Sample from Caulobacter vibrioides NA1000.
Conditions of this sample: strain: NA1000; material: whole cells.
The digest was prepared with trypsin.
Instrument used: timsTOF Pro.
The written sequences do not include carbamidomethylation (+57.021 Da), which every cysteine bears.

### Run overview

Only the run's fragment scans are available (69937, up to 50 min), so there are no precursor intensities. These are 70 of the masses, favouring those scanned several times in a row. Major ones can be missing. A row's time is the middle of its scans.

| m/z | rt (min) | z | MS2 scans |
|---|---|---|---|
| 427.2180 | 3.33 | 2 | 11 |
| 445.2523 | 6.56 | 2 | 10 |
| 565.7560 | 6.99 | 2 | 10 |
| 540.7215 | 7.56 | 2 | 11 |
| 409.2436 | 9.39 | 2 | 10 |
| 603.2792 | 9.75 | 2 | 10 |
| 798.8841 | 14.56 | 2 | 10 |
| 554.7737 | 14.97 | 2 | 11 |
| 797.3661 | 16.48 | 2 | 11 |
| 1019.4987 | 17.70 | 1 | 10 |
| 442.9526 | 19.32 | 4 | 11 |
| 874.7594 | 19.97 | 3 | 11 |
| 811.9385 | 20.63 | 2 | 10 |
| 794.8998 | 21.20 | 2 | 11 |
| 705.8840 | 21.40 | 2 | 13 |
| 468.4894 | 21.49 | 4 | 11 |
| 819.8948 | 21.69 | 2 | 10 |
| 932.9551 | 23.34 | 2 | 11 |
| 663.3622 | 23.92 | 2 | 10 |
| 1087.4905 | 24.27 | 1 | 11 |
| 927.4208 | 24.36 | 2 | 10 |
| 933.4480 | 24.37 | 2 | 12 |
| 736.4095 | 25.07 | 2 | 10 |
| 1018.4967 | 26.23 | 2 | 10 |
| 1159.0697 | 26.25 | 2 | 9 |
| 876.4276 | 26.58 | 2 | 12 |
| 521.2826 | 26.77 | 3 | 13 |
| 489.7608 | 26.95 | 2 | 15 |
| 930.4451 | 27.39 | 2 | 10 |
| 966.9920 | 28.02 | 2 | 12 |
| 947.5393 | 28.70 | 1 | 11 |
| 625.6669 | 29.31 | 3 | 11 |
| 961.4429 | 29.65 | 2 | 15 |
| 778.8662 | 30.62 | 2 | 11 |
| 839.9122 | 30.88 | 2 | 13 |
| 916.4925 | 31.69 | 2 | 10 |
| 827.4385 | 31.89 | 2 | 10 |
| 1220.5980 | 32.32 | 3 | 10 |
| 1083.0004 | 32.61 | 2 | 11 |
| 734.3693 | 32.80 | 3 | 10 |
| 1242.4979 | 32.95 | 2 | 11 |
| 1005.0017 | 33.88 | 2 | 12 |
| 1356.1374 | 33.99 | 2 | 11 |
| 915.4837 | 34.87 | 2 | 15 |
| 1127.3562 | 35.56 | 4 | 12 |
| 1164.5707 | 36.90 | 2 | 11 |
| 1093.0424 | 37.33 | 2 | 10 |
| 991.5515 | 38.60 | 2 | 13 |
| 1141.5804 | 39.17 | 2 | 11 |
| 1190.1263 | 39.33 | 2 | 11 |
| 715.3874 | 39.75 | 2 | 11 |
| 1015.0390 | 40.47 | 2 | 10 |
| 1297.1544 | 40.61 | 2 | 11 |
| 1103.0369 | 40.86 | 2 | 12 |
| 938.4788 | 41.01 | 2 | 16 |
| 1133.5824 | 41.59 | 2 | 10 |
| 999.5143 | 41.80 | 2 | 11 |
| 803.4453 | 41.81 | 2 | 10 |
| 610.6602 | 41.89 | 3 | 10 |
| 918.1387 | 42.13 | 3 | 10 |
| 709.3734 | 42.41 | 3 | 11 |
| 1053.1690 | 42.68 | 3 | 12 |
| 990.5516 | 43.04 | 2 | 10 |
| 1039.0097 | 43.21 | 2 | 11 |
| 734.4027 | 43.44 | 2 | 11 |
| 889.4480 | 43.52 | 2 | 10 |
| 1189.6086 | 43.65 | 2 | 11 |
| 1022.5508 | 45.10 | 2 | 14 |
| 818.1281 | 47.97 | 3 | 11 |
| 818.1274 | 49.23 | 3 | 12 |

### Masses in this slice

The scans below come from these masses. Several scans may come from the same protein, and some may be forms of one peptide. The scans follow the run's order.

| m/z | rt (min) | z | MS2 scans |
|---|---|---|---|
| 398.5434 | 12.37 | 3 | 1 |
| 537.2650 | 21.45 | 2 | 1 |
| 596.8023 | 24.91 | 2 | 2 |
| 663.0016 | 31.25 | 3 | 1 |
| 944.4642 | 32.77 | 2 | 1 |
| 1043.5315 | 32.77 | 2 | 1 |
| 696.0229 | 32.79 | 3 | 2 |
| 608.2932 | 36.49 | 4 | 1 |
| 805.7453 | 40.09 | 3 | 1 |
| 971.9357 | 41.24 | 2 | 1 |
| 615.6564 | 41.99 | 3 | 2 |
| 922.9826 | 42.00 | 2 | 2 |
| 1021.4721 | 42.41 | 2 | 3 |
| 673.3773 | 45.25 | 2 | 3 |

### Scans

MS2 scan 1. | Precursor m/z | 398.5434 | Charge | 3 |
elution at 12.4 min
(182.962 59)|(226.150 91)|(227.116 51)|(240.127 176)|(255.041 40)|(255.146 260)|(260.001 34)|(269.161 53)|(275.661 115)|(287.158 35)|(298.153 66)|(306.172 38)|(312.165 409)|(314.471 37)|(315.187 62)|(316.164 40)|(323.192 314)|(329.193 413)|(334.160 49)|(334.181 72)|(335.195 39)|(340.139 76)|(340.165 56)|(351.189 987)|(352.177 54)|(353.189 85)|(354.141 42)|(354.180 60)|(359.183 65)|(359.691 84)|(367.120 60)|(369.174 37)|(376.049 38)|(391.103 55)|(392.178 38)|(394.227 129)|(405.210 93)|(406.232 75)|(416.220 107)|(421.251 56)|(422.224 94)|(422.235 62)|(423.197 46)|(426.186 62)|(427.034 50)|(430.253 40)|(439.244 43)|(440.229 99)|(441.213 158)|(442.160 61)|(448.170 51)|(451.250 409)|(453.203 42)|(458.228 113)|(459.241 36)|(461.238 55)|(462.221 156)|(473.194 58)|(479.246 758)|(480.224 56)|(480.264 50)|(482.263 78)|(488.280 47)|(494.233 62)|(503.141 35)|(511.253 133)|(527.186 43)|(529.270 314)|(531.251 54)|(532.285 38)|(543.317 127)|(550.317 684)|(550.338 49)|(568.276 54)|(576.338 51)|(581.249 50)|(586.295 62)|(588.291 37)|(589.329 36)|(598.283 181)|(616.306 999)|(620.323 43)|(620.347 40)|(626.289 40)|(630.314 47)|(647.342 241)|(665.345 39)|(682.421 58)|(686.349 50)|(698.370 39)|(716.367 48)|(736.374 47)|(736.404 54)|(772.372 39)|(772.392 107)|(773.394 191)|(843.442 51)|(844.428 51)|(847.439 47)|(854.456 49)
Proposed sequence: RGHAGVSAEGPR [0.99]
Identified fragments:
616.306 → y6
351.189 → b3
479.246 → b5
329.193 → y3
312.165 → y3-NH3
451.250 → a5
323.192 → a3
529.270 → y5
255.146 → y2-NH3
647.342 → b7-H2O
598.283 → y6-H2O
240.127 → b5^2
441.213 → y4-NH3
462.221 → b5-NH3
511.253 → y5-H2O
394.227 → a4
458.228 → y4
772.392 → y8
440.229 → y4-H2O
422.224 → b4
359.691 → b8-H2O^2
461.238 → b5-H2O
334.160 → b3-NH3
736.374 → b8
665.345 → b7

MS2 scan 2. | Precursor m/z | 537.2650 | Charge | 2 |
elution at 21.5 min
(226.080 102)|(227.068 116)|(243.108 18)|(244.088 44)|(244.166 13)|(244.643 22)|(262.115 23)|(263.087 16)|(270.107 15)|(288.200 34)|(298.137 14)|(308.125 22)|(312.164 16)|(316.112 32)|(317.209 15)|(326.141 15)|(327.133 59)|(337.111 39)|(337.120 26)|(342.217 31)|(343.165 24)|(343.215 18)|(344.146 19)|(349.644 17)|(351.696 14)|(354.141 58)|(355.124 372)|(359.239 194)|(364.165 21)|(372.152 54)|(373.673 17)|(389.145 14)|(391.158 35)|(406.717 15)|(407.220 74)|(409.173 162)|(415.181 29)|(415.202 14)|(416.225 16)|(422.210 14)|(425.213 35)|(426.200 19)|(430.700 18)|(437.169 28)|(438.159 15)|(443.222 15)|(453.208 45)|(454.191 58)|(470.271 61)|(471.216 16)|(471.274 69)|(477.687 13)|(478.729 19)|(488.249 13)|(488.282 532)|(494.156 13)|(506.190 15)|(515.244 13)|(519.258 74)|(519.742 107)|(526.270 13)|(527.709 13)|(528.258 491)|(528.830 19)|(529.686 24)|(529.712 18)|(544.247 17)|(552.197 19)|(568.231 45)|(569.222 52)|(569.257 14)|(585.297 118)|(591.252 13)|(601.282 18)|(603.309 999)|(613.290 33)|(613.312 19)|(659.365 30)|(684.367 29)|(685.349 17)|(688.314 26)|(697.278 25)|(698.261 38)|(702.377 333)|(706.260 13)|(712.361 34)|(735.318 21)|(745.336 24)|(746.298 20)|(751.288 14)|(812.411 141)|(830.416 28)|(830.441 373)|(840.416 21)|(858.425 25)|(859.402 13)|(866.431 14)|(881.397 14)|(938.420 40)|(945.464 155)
Proposed sequence: QDQVDEALR [0.99]
Identified fragments:
603.309 → y5
488.282 → y4
528.258 → prec-H2O^2
830.441 → y7
355.124 → b3-NH3
702.377 → y6
359.239 → y3
945.464 → y8
812.411 → y7-H2O
585.297 → y5-H2O
227.068 → b2-NH3
226.080 → b2-H2O
470.271 → y4-H2O
354.141 → b3-H2O
454.191 → b4-NH3
372.152 → b3
569.222 → b5-NH3
568.231 → b5-H2O
453.208 → b4-H2O
244.088 → b2
698.261 → b6-NH3
288.200 → y2
316.112 → int(DEA)
342.217 → y3-NH3
684.367 → y6-H2O
415.181 → int(VDEA)
697.278 → b6-H2O
244.643 → y4^2
344.146 → int(VDE)
685.349 → y6-NH3
471.216 → b4
443.222 → a4
406.717 → y7-H2O^2
351.696 → y6^2
881.397 → b8-H2O

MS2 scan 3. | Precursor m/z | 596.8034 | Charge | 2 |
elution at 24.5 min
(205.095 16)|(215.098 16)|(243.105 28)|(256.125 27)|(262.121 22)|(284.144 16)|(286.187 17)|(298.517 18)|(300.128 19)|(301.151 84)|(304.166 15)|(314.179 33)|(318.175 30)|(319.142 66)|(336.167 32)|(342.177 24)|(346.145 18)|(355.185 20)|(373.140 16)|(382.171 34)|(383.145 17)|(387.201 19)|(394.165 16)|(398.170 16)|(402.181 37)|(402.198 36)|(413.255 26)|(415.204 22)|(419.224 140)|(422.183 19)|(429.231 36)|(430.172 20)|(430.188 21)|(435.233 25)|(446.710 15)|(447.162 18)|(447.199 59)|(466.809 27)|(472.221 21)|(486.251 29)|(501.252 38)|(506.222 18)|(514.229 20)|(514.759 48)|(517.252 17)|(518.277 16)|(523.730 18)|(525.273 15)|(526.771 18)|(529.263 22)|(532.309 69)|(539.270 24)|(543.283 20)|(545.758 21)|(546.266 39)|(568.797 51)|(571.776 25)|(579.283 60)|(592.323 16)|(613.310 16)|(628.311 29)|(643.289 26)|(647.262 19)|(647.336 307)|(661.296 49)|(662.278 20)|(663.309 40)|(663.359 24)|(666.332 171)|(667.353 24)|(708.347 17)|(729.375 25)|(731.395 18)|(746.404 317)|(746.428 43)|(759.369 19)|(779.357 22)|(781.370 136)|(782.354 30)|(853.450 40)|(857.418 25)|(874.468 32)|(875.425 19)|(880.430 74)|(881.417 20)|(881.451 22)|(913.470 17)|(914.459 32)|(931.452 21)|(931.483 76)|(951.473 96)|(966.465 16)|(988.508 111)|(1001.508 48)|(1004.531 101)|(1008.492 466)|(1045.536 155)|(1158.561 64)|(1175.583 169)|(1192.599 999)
Proposed sequence: FGGGQVDITNGK [0.99]
Identified fragments:
1192.599 → prec
746.404 → y7
647.336 → y6
1045.536 → y11
419.224 → y4
988.508 → y10
301.151 → y3-NH3
931.483 → y9
532.309 → y5
319.142 → b4
447.199 → b5
661.296 → b7
514.759 → y11-NH3^2
546.266 → b6
402.198 → y4-NH3
914.459 → y9-NH3
874.468 → y8
318.175 → y3
486.251 → y10-NH3^2
643.289 → b7-H2O
729.375 → y7-NH3
857.418 → b9-H2O
342.177 → int(GGQV)
262.121 → b3
430.172 → b5-NH3
300.128 → int(GGGQ)
875.425 → b9
913.470 → y9-H2O
205.095 → b2

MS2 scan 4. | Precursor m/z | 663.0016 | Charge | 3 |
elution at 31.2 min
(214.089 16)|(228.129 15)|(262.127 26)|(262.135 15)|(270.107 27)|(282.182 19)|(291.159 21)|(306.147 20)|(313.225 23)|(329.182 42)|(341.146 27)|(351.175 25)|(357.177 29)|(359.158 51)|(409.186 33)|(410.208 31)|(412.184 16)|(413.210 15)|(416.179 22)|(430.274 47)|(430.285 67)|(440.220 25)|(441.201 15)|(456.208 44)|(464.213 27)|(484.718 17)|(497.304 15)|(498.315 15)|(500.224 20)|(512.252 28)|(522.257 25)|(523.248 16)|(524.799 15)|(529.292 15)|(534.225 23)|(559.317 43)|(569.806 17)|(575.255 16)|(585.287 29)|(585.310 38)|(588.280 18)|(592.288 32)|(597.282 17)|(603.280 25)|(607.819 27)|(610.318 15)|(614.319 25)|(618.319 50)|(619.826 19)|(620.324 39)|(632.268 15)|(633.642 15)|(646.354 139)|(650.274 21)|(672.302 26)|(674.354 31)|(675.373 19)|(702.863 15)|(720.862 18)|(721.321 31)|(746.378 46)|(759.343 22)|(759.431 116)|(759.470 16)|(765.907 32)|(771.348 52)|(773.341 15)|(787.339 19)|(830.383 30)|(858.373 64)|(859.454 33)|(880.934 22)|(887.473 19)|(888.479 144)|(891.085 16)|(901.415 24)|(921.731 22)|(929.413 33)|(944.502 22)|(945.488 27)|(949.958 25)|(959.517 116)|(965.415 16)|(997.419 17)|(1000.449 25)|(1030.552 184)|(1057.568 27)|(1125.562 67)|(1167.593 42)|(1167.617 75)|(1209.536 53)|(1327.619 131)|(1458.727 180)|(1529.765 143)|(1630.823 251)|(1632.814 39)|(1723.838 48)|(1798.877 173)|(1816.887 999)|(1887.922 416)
Proposed sequence: VAGETAGYAHAAEISEAAIR [0.99]
Identified fragments:
1816.887 → y18
1887.922 → y19
1630.823 → y16
1030.552 → y10
1458.727 → y14
1798.877 → y18-H2O
888.479 → y8
1529.765 → y15
646.354 → y6
759.431 → y7
959.517 → y9
1167.617 → y11
359.158 → int(AGET)
430.274 → y4
559.317 → y5
329.182 → a4
409.186 → int(HAAE)
357.177 → b4
440.220 → b5-H2O
351.175 → int(AHAA)
619.826 → y12^2
720.862 → y14-H2O^2

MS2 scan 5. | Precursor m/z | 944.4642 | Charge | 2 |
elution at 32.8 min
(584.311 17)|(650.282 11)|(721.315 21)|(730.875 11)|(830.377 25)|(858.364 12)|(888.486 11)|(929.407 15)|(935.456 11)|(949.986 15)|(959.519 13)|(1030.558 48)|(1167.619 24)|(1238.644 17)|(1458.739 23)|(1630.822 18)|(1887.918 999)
Relative to scan 4, this peptide measures about 99.07 Da lighter. The peaks in common include scan 4's y8, y9, y10, y11, y14 and y16.
Proposed sequence: AGETAGYAHAAEISEAAIR [0.90]
Identified fragments:
1887.918 → prec
1030.558 → y10
830.377 → a9
1167.619 → y11
1458.739 → y14
721.315 → b8
1630.822 → y16
584.311 → y11^2
1238.644 → y12
929.407 → b10
959.519 → y9
858.364 → b9
935.456 → prec-H2O^2
650.282 → b7
888.486 → y8

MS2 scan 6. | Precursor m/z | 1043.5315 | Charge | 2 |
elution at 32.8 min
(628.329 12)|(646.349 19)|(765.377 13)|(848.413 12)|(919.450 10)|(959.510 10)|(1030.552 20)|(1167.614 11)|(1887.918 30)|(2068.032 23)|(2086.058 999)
Against scan 4, this peptide measures about 99.07 Da heavier. The peaks in common include scan 4's y6, y9, y10, y11 and y19.
Proposed sequence: VVAGETAGYAHAAEISEAAIR [0.90]
Identified fragments:
2086.058 → prec
1887.918 → y19
1030.552 → y10
646.349 → y6
848.413 → b9
628.329 → b7
1167.614 → y11
919.450 → b10
959.510 → y9

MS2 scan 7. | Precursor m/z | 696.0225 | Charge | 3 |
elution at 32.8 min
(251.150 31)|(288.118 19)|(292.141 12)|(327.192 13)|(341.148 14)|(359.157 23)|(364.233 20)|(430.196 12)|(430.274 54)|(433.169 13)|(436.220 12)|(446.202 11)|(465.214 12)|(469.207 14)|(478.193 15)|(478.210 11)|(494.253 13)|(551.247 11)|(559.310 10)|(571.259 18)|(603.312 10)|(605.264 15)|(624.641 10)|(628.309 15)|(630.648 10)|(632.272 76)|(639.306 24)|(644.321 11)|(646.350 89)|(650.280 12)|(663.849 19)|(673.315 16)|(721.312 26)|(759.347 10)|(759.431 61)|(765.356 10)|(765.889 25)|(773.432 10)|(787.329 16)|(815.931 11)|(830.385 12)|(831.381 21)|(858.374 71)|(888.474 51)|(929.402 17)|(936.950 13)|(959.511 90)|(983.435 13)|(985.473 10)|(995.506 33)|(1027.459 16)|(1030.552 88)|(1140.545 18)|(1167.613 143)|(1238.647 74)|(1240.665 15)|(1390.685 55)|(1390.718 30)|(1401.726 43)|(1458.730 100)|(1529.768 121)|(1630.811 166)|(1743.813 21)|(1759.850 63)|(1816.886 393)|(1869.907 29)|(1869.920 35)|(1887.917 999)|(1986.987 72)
Same neutral mass as scan 6, in a different charge state and at about the same time. Recurring here: that scan's y6, y9, y10, y11 and y19.
Proposed sequence: VVAGETAGYAHAAEISEAAIR [0.99]
Identified fragments:
1887.917 → y19
1816.886 → y18
1630.811 → y16
1167.613 → y11
1529.768 → y15
1458.730 → y14
959.511 → y9
646.350 → y6
1030.552 → y10
1238.647 → y12
1986.987 → y20
1759.850 → y17
759.431 → y7
430.274 → y4
888.474 → y8
1401.726 → y13
1869.907 → y19-H2O
359.157 → int(AGET)
288.118 → int(GET)
559.310 → y5
985.473 → y20-NH3^2

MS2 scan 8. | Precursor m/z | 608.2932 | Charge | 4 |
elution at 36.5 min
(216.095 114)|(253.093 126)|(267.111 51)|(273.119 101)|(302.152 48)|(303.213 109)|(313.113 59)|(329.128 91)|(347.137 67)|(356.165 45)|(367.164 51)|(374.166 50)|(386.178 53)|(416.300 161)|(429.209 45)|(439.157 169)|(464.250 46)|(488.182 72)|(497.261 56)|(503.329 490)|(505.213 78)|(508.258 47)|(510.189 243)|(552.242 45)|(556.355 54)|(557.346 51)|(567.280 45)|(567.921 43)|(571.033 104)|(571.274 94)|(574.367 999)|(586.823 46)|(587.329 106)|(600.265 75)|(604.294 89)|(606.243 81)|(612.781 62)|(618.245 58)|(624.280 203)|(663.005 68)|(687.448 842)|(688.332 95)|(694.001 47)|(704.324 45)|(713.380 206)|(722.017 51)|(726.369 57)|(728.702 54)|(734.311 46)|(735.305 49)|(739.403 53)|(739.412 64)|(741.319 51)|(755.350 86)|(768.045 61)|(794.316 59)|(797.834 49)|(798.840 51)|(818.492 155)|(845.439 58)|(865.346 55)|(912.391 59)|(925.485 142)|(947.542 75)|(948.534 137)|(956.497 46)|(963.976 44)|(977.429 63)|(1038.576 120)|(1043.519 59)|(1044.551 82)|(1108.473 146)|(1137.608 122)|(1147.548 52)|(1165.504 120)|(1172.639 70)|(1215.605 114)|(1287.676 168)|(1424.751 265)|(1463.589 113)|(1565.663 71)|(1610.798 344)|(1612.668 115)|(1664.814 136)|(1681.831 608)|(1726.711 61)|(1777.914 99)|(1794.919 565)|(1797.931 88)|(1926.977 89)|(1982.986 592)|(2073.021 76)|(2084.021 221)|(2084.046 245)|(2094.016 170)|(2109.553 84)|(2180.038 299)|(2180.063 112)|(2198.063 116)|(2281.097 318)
Proposed sequence: MTNTGMLAGEHDPQEMIASLKR [0.99]
Identified fragments:
574.367 → y5
687.448 → y6
1681.831 → y15
1982.986 → y18
1794.919 → y16
503.329 → y4
1610.798 → y14
2281.097 → y21-H2O
1424.751 → y12
2084.021 → y19
439.157 → int(GEHD)
1287.676 → y11
416.300 → y3
818.492 → y7
1664.814 → y15-NH3
253.093 → int(HD)
2198.063 → y20
1612.668 → b15
2180.063 → y20-H2O
303.213 → y2
273.119 → int(NTG)
1777.914 → y16-NH3
329.128 → b3-H2O
505.213 → b5
947.542 → y8
488.182 → b5-NH3
1172.639 → y10
347.137 → b3
1726.711 → b16-NH3
618.245 → b6-H2O
556.355 → y5-H2O
267.111 → int(EH)
557.346 → y5-NH3
374.166 → int(TNTG)
797.834 → b15-H2O^2
302.152 → int(GML)
586.823 → y10^2

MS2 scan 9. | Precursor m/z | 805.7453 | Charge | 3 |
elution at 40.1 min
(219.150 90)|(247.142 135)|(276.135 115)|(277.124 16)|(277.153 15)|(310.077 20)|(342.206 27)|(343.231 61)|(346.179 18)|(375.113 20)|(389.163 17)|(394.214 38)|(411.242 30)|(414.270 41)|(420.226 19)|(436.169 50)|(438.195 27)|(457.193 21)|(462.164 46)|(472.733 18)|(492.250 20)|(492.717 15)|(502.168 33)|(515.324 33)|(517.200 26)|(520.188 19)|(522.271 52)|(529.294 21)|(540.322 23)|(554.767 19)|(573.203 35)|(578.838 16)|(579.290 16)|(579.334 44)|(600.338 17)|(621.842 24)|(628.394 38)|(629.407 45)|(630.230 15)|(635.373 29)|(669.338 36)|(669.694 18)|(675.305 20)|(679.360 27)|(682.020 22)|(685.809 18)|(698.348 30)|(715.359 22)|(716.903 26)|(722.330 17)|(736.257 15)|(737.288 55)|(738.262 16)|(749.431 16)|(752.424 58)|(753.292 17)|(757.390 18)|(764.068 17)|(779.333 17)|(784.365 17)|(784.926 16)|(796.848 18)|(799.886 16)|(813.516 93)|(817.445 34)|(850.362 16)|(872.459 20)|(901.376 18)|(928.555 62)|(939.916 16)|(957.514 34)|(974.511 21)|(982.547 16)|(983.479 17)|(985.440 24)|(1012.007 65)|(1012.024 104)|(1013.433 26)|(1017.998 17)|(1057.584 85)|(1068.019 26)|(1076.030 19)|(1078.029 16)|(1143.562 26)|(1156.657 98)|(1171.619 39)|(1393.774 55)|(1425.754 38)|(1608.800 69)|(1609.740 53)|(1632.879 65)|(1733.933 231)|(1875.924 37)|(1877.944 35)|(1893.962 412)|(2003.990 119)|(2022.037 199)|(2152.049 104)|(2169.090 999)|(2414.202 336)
Proposed sequence: FVFQCTEAYLVEDGKITAPVK [0.99]
Identified fragments:
2169.090 → y19
1893.962 → y17
1733.933 → y16
2022.037 → y18
247.142 → b2
2003.990 → y18-H2O
276.135 → int(FQ)
2152.049 → b19-H2O
1156.657 → y11
813.516 → y8
219.150 → a2
1057.584 → y10
1632.879 → y15
928.555 → y9
343.231 → y3
752.424 → y14^2
522.271 → b4
462.164 → int(CTEA)
414.270 → y4
394.214 → b3
628.394 → y6
1875.924 → y17-H2O
515.324 → y5
635.373 → y12^2
716.903 → y13^2
529.294 → y10^2
1076.030 → y19-H2O^2
578.838 → y11^2
277.153 → int(YL)

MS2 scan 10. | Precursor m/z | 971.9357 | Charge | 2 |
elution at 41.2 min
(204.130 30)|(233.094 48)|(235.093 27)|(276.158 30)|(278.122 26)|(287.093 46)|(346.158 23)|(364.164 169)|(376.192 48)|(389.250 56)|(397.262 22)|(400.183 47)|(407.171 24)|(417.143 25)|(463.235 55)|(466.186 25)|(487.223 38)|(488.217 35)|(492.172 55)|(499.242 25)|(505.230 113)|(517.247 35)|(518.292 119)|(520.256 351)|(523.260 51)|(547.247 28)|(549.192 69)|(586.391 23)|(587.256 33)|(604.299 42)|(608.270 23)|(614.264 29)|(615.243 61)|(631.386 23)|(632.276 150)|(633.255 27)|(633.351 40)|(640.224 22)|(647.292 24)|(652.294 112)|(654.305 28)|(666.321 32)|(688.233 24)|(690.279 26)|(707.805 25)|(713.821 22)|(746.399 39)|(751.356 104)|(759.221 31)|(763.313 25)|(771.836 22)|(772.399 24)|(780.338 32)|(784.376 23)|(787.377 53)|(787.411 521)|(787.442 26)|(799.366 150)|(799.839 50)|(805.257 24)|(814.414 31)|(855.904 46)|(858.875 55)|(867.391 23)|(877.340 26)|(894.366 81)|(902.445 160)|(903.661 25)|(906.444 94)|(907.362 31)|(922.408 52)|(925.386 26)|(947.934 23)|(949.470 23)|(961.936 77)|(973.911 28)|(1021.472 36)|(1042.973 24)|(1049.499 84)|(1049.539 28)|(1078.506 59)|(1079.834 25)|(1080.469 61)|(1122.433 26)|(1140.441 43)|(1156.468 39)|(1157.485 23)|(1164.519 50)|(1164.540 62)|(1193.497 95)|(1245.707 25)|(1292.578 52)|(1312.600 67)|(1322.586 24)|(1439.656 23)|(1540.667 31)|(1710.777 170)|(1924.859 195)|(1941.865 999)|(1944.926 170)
Proposed sequence: TMIGNDFDFDPGIGVCGK [0.99]
Identified fragments:
787.411 → y8
520.256 → y5
1710.777 → y16
364.164 → y3
902.445 → y9
632.276 → b6
799.366 → y15^2
1049.499 → y10
894.366 → b8
1164.540 → y11
615.243 → b6-NH3
463.235 → y4
492.172 → int(NDFD)
233.094 → b2
400.183 → int(IGND)
855.904 → y16^2
633.351 → y6
1156.468 → b10
517.247 → b5
1540.667 → y14
204.130 → y2
614.264 → b6-H2O
877.340 → b8-NH3
499.242 → b5-H2O
647.292 → y12-H2O^2
346.158 → y3-H2O
713.821 → y13^2

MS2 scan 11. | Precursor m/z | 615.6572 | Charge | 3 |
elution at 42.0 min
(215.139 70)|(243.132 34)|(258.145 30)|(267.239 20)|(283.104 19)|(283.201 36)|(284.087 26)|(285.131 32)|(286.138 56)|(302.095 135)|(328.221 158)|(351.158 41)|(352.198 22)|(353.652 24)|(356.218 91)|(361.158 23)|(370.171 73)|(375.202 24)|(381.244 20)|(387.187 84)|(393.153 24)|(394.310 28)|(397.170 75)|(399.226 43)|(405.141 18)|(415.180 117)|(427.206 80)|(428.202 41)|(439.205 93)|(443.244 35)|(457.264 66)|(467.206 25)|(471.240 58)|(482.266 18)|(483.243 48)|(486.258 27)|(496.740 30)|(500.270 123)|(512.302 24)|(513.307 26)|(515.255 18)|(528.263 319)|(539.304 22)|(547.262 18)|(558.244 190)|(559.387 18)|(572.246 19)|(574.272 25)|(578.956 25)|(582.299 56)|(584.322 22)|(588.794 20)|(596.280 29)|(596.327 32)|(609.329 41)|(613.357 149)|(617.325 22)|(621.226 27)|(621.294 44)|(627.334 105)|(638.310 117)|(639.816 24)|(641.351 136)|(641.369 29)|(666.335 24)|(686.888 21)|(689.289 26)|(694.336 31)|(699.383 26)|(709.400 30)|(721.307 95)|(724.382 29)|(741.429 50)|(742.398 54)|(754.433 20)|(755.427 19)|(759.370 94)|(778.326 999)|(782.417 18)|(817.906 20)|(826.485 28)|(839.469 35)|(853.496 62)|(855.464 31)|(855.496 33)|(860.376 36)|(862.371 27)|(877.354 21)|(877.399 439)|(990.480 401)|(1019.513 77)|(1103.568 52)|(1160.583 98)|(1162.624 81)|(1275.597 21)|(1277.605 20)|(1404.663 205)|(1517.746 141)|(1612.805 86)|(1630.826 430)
Proposed sequence: TILIEDGILVGYMHDR [0.99]
Identified fragments:
778.326 → y6
877.399 → y7
1630.826 → y14
990.480 → y8
1404.663 → y12
558.244 → y4
328.221 → b3
1517.746 → y13
638.310 → y11^2
415.180 → int(IEDG)
1160.583 → y10
721.307 → y5
759.370 → y13^2
439.205 → y7^2
356.218 → int(LIE)
1612.805 → y14-H2O
427.206 → y3
215.139 → b2
286.138 → int(DGI)
742.398 → b7
1103.568 → y9
399.226 → int(DGIL)
860.376 → y7-NH3
243.132 → int(IE)
855.496 → b8
724.382 → b7-H2O
361.158 → y5^2
1275.597 → y11

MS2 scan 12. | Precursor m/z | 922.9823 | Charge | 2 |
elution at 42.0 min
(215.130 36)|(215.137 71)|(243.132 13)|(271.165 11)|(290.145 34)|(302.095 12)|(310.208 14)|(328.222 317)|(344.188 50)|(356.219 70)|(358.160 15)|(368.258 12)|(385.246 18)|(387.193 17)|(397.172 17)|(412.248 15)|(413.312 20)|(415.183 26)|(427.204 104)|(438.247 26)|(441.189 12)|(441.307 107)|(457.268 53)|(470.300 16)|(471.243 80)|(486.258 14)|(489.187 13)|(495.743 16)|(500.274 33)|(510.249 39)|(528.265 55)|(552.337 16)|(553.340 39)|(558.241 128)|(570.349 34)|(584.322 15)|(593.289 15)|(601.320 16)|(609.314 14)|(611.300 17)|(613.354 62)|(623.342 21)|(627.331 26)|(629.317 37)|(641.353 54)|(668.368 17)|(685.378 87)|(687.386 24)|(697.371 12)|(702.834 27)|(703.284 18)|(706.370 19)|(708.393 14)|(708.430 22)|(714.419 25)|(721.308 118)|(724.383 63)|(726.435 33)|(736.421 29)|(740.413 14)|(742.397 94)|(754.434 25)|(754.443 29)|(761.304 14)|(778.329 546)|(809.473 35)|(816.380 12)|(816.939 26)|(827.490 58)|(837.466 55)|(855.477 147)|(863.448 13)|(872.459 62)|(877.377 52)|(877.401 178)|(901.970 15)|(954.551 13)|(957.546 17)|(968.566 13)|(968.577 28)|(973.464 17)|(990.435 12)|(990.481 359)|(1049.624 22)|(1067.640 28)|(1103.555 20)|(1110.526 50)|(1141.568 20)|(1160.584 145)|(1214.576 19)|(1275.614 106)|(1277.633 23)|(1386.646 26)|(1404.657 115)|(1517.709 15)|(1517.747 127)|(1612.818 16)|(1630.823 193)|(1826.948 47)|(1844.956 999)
The same neutral mass as scan 11, in a different charge state and at about the same time. The peaks in common include that scan's y7, y8, y9, y10, y11, y12, y13 and y14.
Proposed sequence: TILIEDGILVGYMHDR [0.99]
Identified fragments:
1844.956 → prec
778.329 → y6
990.481 → y8
328.222 → b3
1630.823 → y14
877.401 → y7
855.477 → b8
1160.584 → y10
558.241 → y4
1517.747 → y13
721.308 → y5
1404.657 → y12
441.307 → b4
1275.614 → y11
427.204 → y3
742.397 → b7
685.378 → b6
471.243 → int(LIED)
215.137 → b2
356.219 → int(LIE)
724.383 → b7-H2O
872.459 → y15^2
827.490 → a8
837.466 → b8-H2O
570.349 → b5
290.145 → y2
1067.640 → b10
702.834 → y12^2
415.183 → int(IEDG)
1386.646 → y12-H2O
1049.624 → b10-H2O
413.312 → a4
1103.555 → y9
973.464 → y8-NH3
552.337 → b5-H2O
495.743 → y8^2
1612.818 → y14-H2O
358.160 → int(IED)
761.304 → y6-NH3
310.208 → b3-H2O
968.566 → b9
489.187 → int(GYMH)
863.448 → y15-H2O^2
243.132 → int(IE)
302.095 → int(EDG)

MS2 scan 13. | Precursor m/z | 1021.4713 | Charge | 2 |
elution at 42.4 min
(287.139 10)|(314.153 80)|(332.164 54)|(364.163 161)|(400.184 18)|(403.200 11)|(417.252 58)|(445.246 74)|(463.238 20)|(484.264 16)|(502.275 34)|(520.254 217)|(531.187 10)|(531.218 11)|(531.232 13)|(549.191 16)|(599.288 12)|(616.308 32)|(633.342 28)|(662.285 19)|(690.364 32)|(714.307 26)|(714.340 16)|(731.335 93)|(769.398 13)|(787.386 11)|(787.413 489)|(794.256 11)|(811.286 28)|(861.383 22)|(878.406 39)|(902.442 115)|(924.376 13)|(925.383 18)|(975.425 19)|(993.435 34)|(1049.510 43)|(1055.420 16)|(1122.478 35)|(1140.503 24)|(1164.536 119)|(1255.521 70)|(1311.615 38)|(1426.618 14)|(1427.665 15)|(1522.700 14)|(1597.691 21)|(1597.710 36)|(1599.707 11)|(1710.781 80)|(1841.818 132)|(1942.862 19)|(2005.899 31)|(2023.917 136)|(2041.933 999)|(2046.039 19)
Compared with scan 10, this peptide measures about 99.07 Da heavier. Recurring here: scan 10's y4, y5, y6, y8, y9, y10, y11 and y16. Shifted by that mass: that scan's b2 to 332.164 (b3 here), b5 to 616.308 (b6 here), b6 to 731.335 (b7 here), b8 to 993.435 (b9 here), b10 to 1255.521 (b11 here).
Proposed sequence: VTMIGNDFDFDPGIGVCGK [0.99]
Identified fragments:
2041.933 → prec
787.413 → y8
520.254 → y5
364.163 → y3
1841.818 → y17
1164.536 → y11
902.442 → y9
731.335 → b7
314.153 → b3-H2O
1710.781 → y16
445.246 → b4
1255.521 → b11
417.252 → a4
332.164 → b3
1049.510 → y10
878.406 → b8
1311.615 → y12
1122.478 → b10-H2O
502.275 → b5
993.435 → b9
690.364 → y7
616.308 → b6
633.342 → y6
714.307 → b7-NH3
1140.503 → b10
861.383 → b8-NH3
1597.691 → y15
463.238 → y4
1942.862 → y18
975.425 → b9-H2O
400.184 → int(IGND)
484.264 → b5-H2O
1426.618 → y13
1522.700 → b14
599.288 → b6-NH3
403.200 → int(TMIG)

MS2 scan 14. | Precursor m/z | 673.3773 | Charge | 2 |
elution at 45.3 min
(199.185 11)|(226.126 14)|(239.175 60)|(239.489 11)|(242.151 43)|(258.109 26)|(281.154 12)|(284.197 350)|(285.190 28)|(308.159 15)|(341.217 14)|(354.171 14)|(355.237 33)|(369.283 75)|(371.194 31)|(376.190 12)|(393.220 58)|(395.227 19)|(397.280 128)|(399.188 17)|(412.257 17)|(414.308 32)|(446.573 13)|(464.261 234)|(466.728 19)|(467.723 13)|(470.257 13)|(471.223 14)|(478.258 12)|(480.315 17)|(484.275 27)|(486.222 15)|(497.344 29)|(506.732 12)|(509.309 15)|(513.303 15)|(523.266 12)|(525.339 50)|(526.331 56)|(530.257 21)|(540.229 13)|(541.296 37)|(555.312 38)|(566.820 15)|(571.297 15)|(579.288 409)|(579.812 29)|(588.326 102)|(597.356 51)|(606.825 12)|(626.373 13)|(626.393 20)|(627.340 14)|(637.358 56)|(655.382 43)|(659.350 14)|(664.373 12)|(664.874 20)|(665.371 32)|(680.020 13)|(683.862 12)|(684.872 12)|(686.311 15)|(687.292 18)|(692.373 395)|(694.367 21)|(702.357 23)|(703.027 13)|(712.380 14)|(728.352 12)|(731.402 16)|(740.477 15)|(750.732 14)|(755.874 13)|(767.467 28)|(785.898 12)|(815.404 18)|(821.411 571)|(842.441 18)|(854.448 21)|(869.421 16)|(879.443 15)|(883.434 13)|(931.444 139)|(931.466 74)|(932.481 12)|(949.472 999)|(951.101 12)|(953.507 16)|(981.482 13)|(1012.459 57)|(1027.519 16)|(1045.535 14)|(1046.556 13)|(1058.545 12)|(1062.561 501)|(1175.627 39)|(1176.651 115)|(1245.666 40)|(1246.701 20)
Proposed sequence: VALLQEIDAFAR [0.99]
Identified fragments:
949.472 → y8
821.411 → y7
1062.561 → y9
579.288 → y5
692.373 → y6
284.197 → b3
464.261 → y4
397.280 → b4
588.326 → y10^2
369.283 → a4
931.466 → y8-H2O
393.220 → y3
637.358 → b6-NH3
525.339 → b5
242.151 → int(LQ)
355.237 → int(LLQ)
665.371 → prec-H2O^2+2i
371.194 → int(LQE)
579.812 → y10-NH3^2
497.344 → a5
767.467 → b7
484.275 → int(LLQE)
258.109 → int(QE)
664.874 → prec-H2O^2+i
466.728 → y8-NH3^2
486.222 → int(QEID)
1045.535 → y9-NH3
664.373 → prec-H2O^2
523.266 → y9-NH3^2

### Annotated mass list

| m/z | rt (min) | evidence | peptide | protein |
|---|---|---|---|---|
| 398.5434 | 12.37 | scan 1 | RGHAGVSAEGPR | Zn-dependent protease TldD (A0A0H3CDI5) |
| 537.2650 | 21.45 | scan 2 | QDQVDEALR | Zn-dependent protease TldD (A0A0H3CDI5) |
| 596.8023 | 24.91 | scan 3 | FGGGQVDITNGK | Zn-dependent protease TldD (A0A0H3CDI5) |
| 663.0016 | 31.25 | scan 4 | VAGETAGYAHAAEISEAAIR | Zn-dependent protease TldD (A0A0H3CDI5) |
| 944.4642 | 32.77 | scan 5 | AGETAGYAHAAEISEAAIR | Zn-dependent protease TldD (A0A0H3CDI5) |
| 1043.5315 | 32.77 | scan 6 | VVAGETAGYAHAAEISEAAIR | Zn-dependent protease TldD (A0A0H3CDI5) |
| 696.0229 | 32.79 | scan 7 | VVAGETAGYAHAAEISEAAIR | Zn-dependent protease TldD (A0A0H3CDI5) |
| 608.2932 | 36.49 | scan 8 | MTNTGMLAGEHDPQEMIASLKR | Zn-dependent protease TldD (A0A0H3CDI5) |
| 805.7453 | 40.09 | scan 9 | FVFQCTEAYLVEDGKITAPVK | Zn-dependent protease TldD (A0A0H3CDI5) |
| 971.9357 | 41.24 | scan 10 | TMIGNDFDFDPGIGVCGK | Zn-dependent protease TldD (A0A0H3CDI5) |
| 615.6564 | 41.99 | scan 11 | TILIEDGILVGYMHDR | Zn-dependent protease TldD (A0A0H3CDI5) |
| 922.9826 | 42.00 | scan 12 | TILIEDGILVGYMHDR | Zn-dependent protease TldD (A0A0H3CDI5) |
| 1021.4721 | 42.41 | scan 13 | VTMIGNDFDFDPGIGVCGK | Zn-dependent protease TldD (A0A0H3CDI5) |
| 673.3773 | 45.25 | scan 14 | VALLQEIDAFAR | Zn-dependent protease TldD (A0A0H3CDI5) |

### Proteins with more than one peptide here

- Scans 1, 2, 3, 4, 5, 6, 7, 8, 9, 10, 11, 12, 13 and 14: 12 peptides of Zn-dependent protease TldD (CCNA_03522, A0A0H3CDI5). These scans cover residues 71-91, 102-113, 135-146, 220-228, 317-332, 359-380, 387-419 and 434-452 of its 478 residues.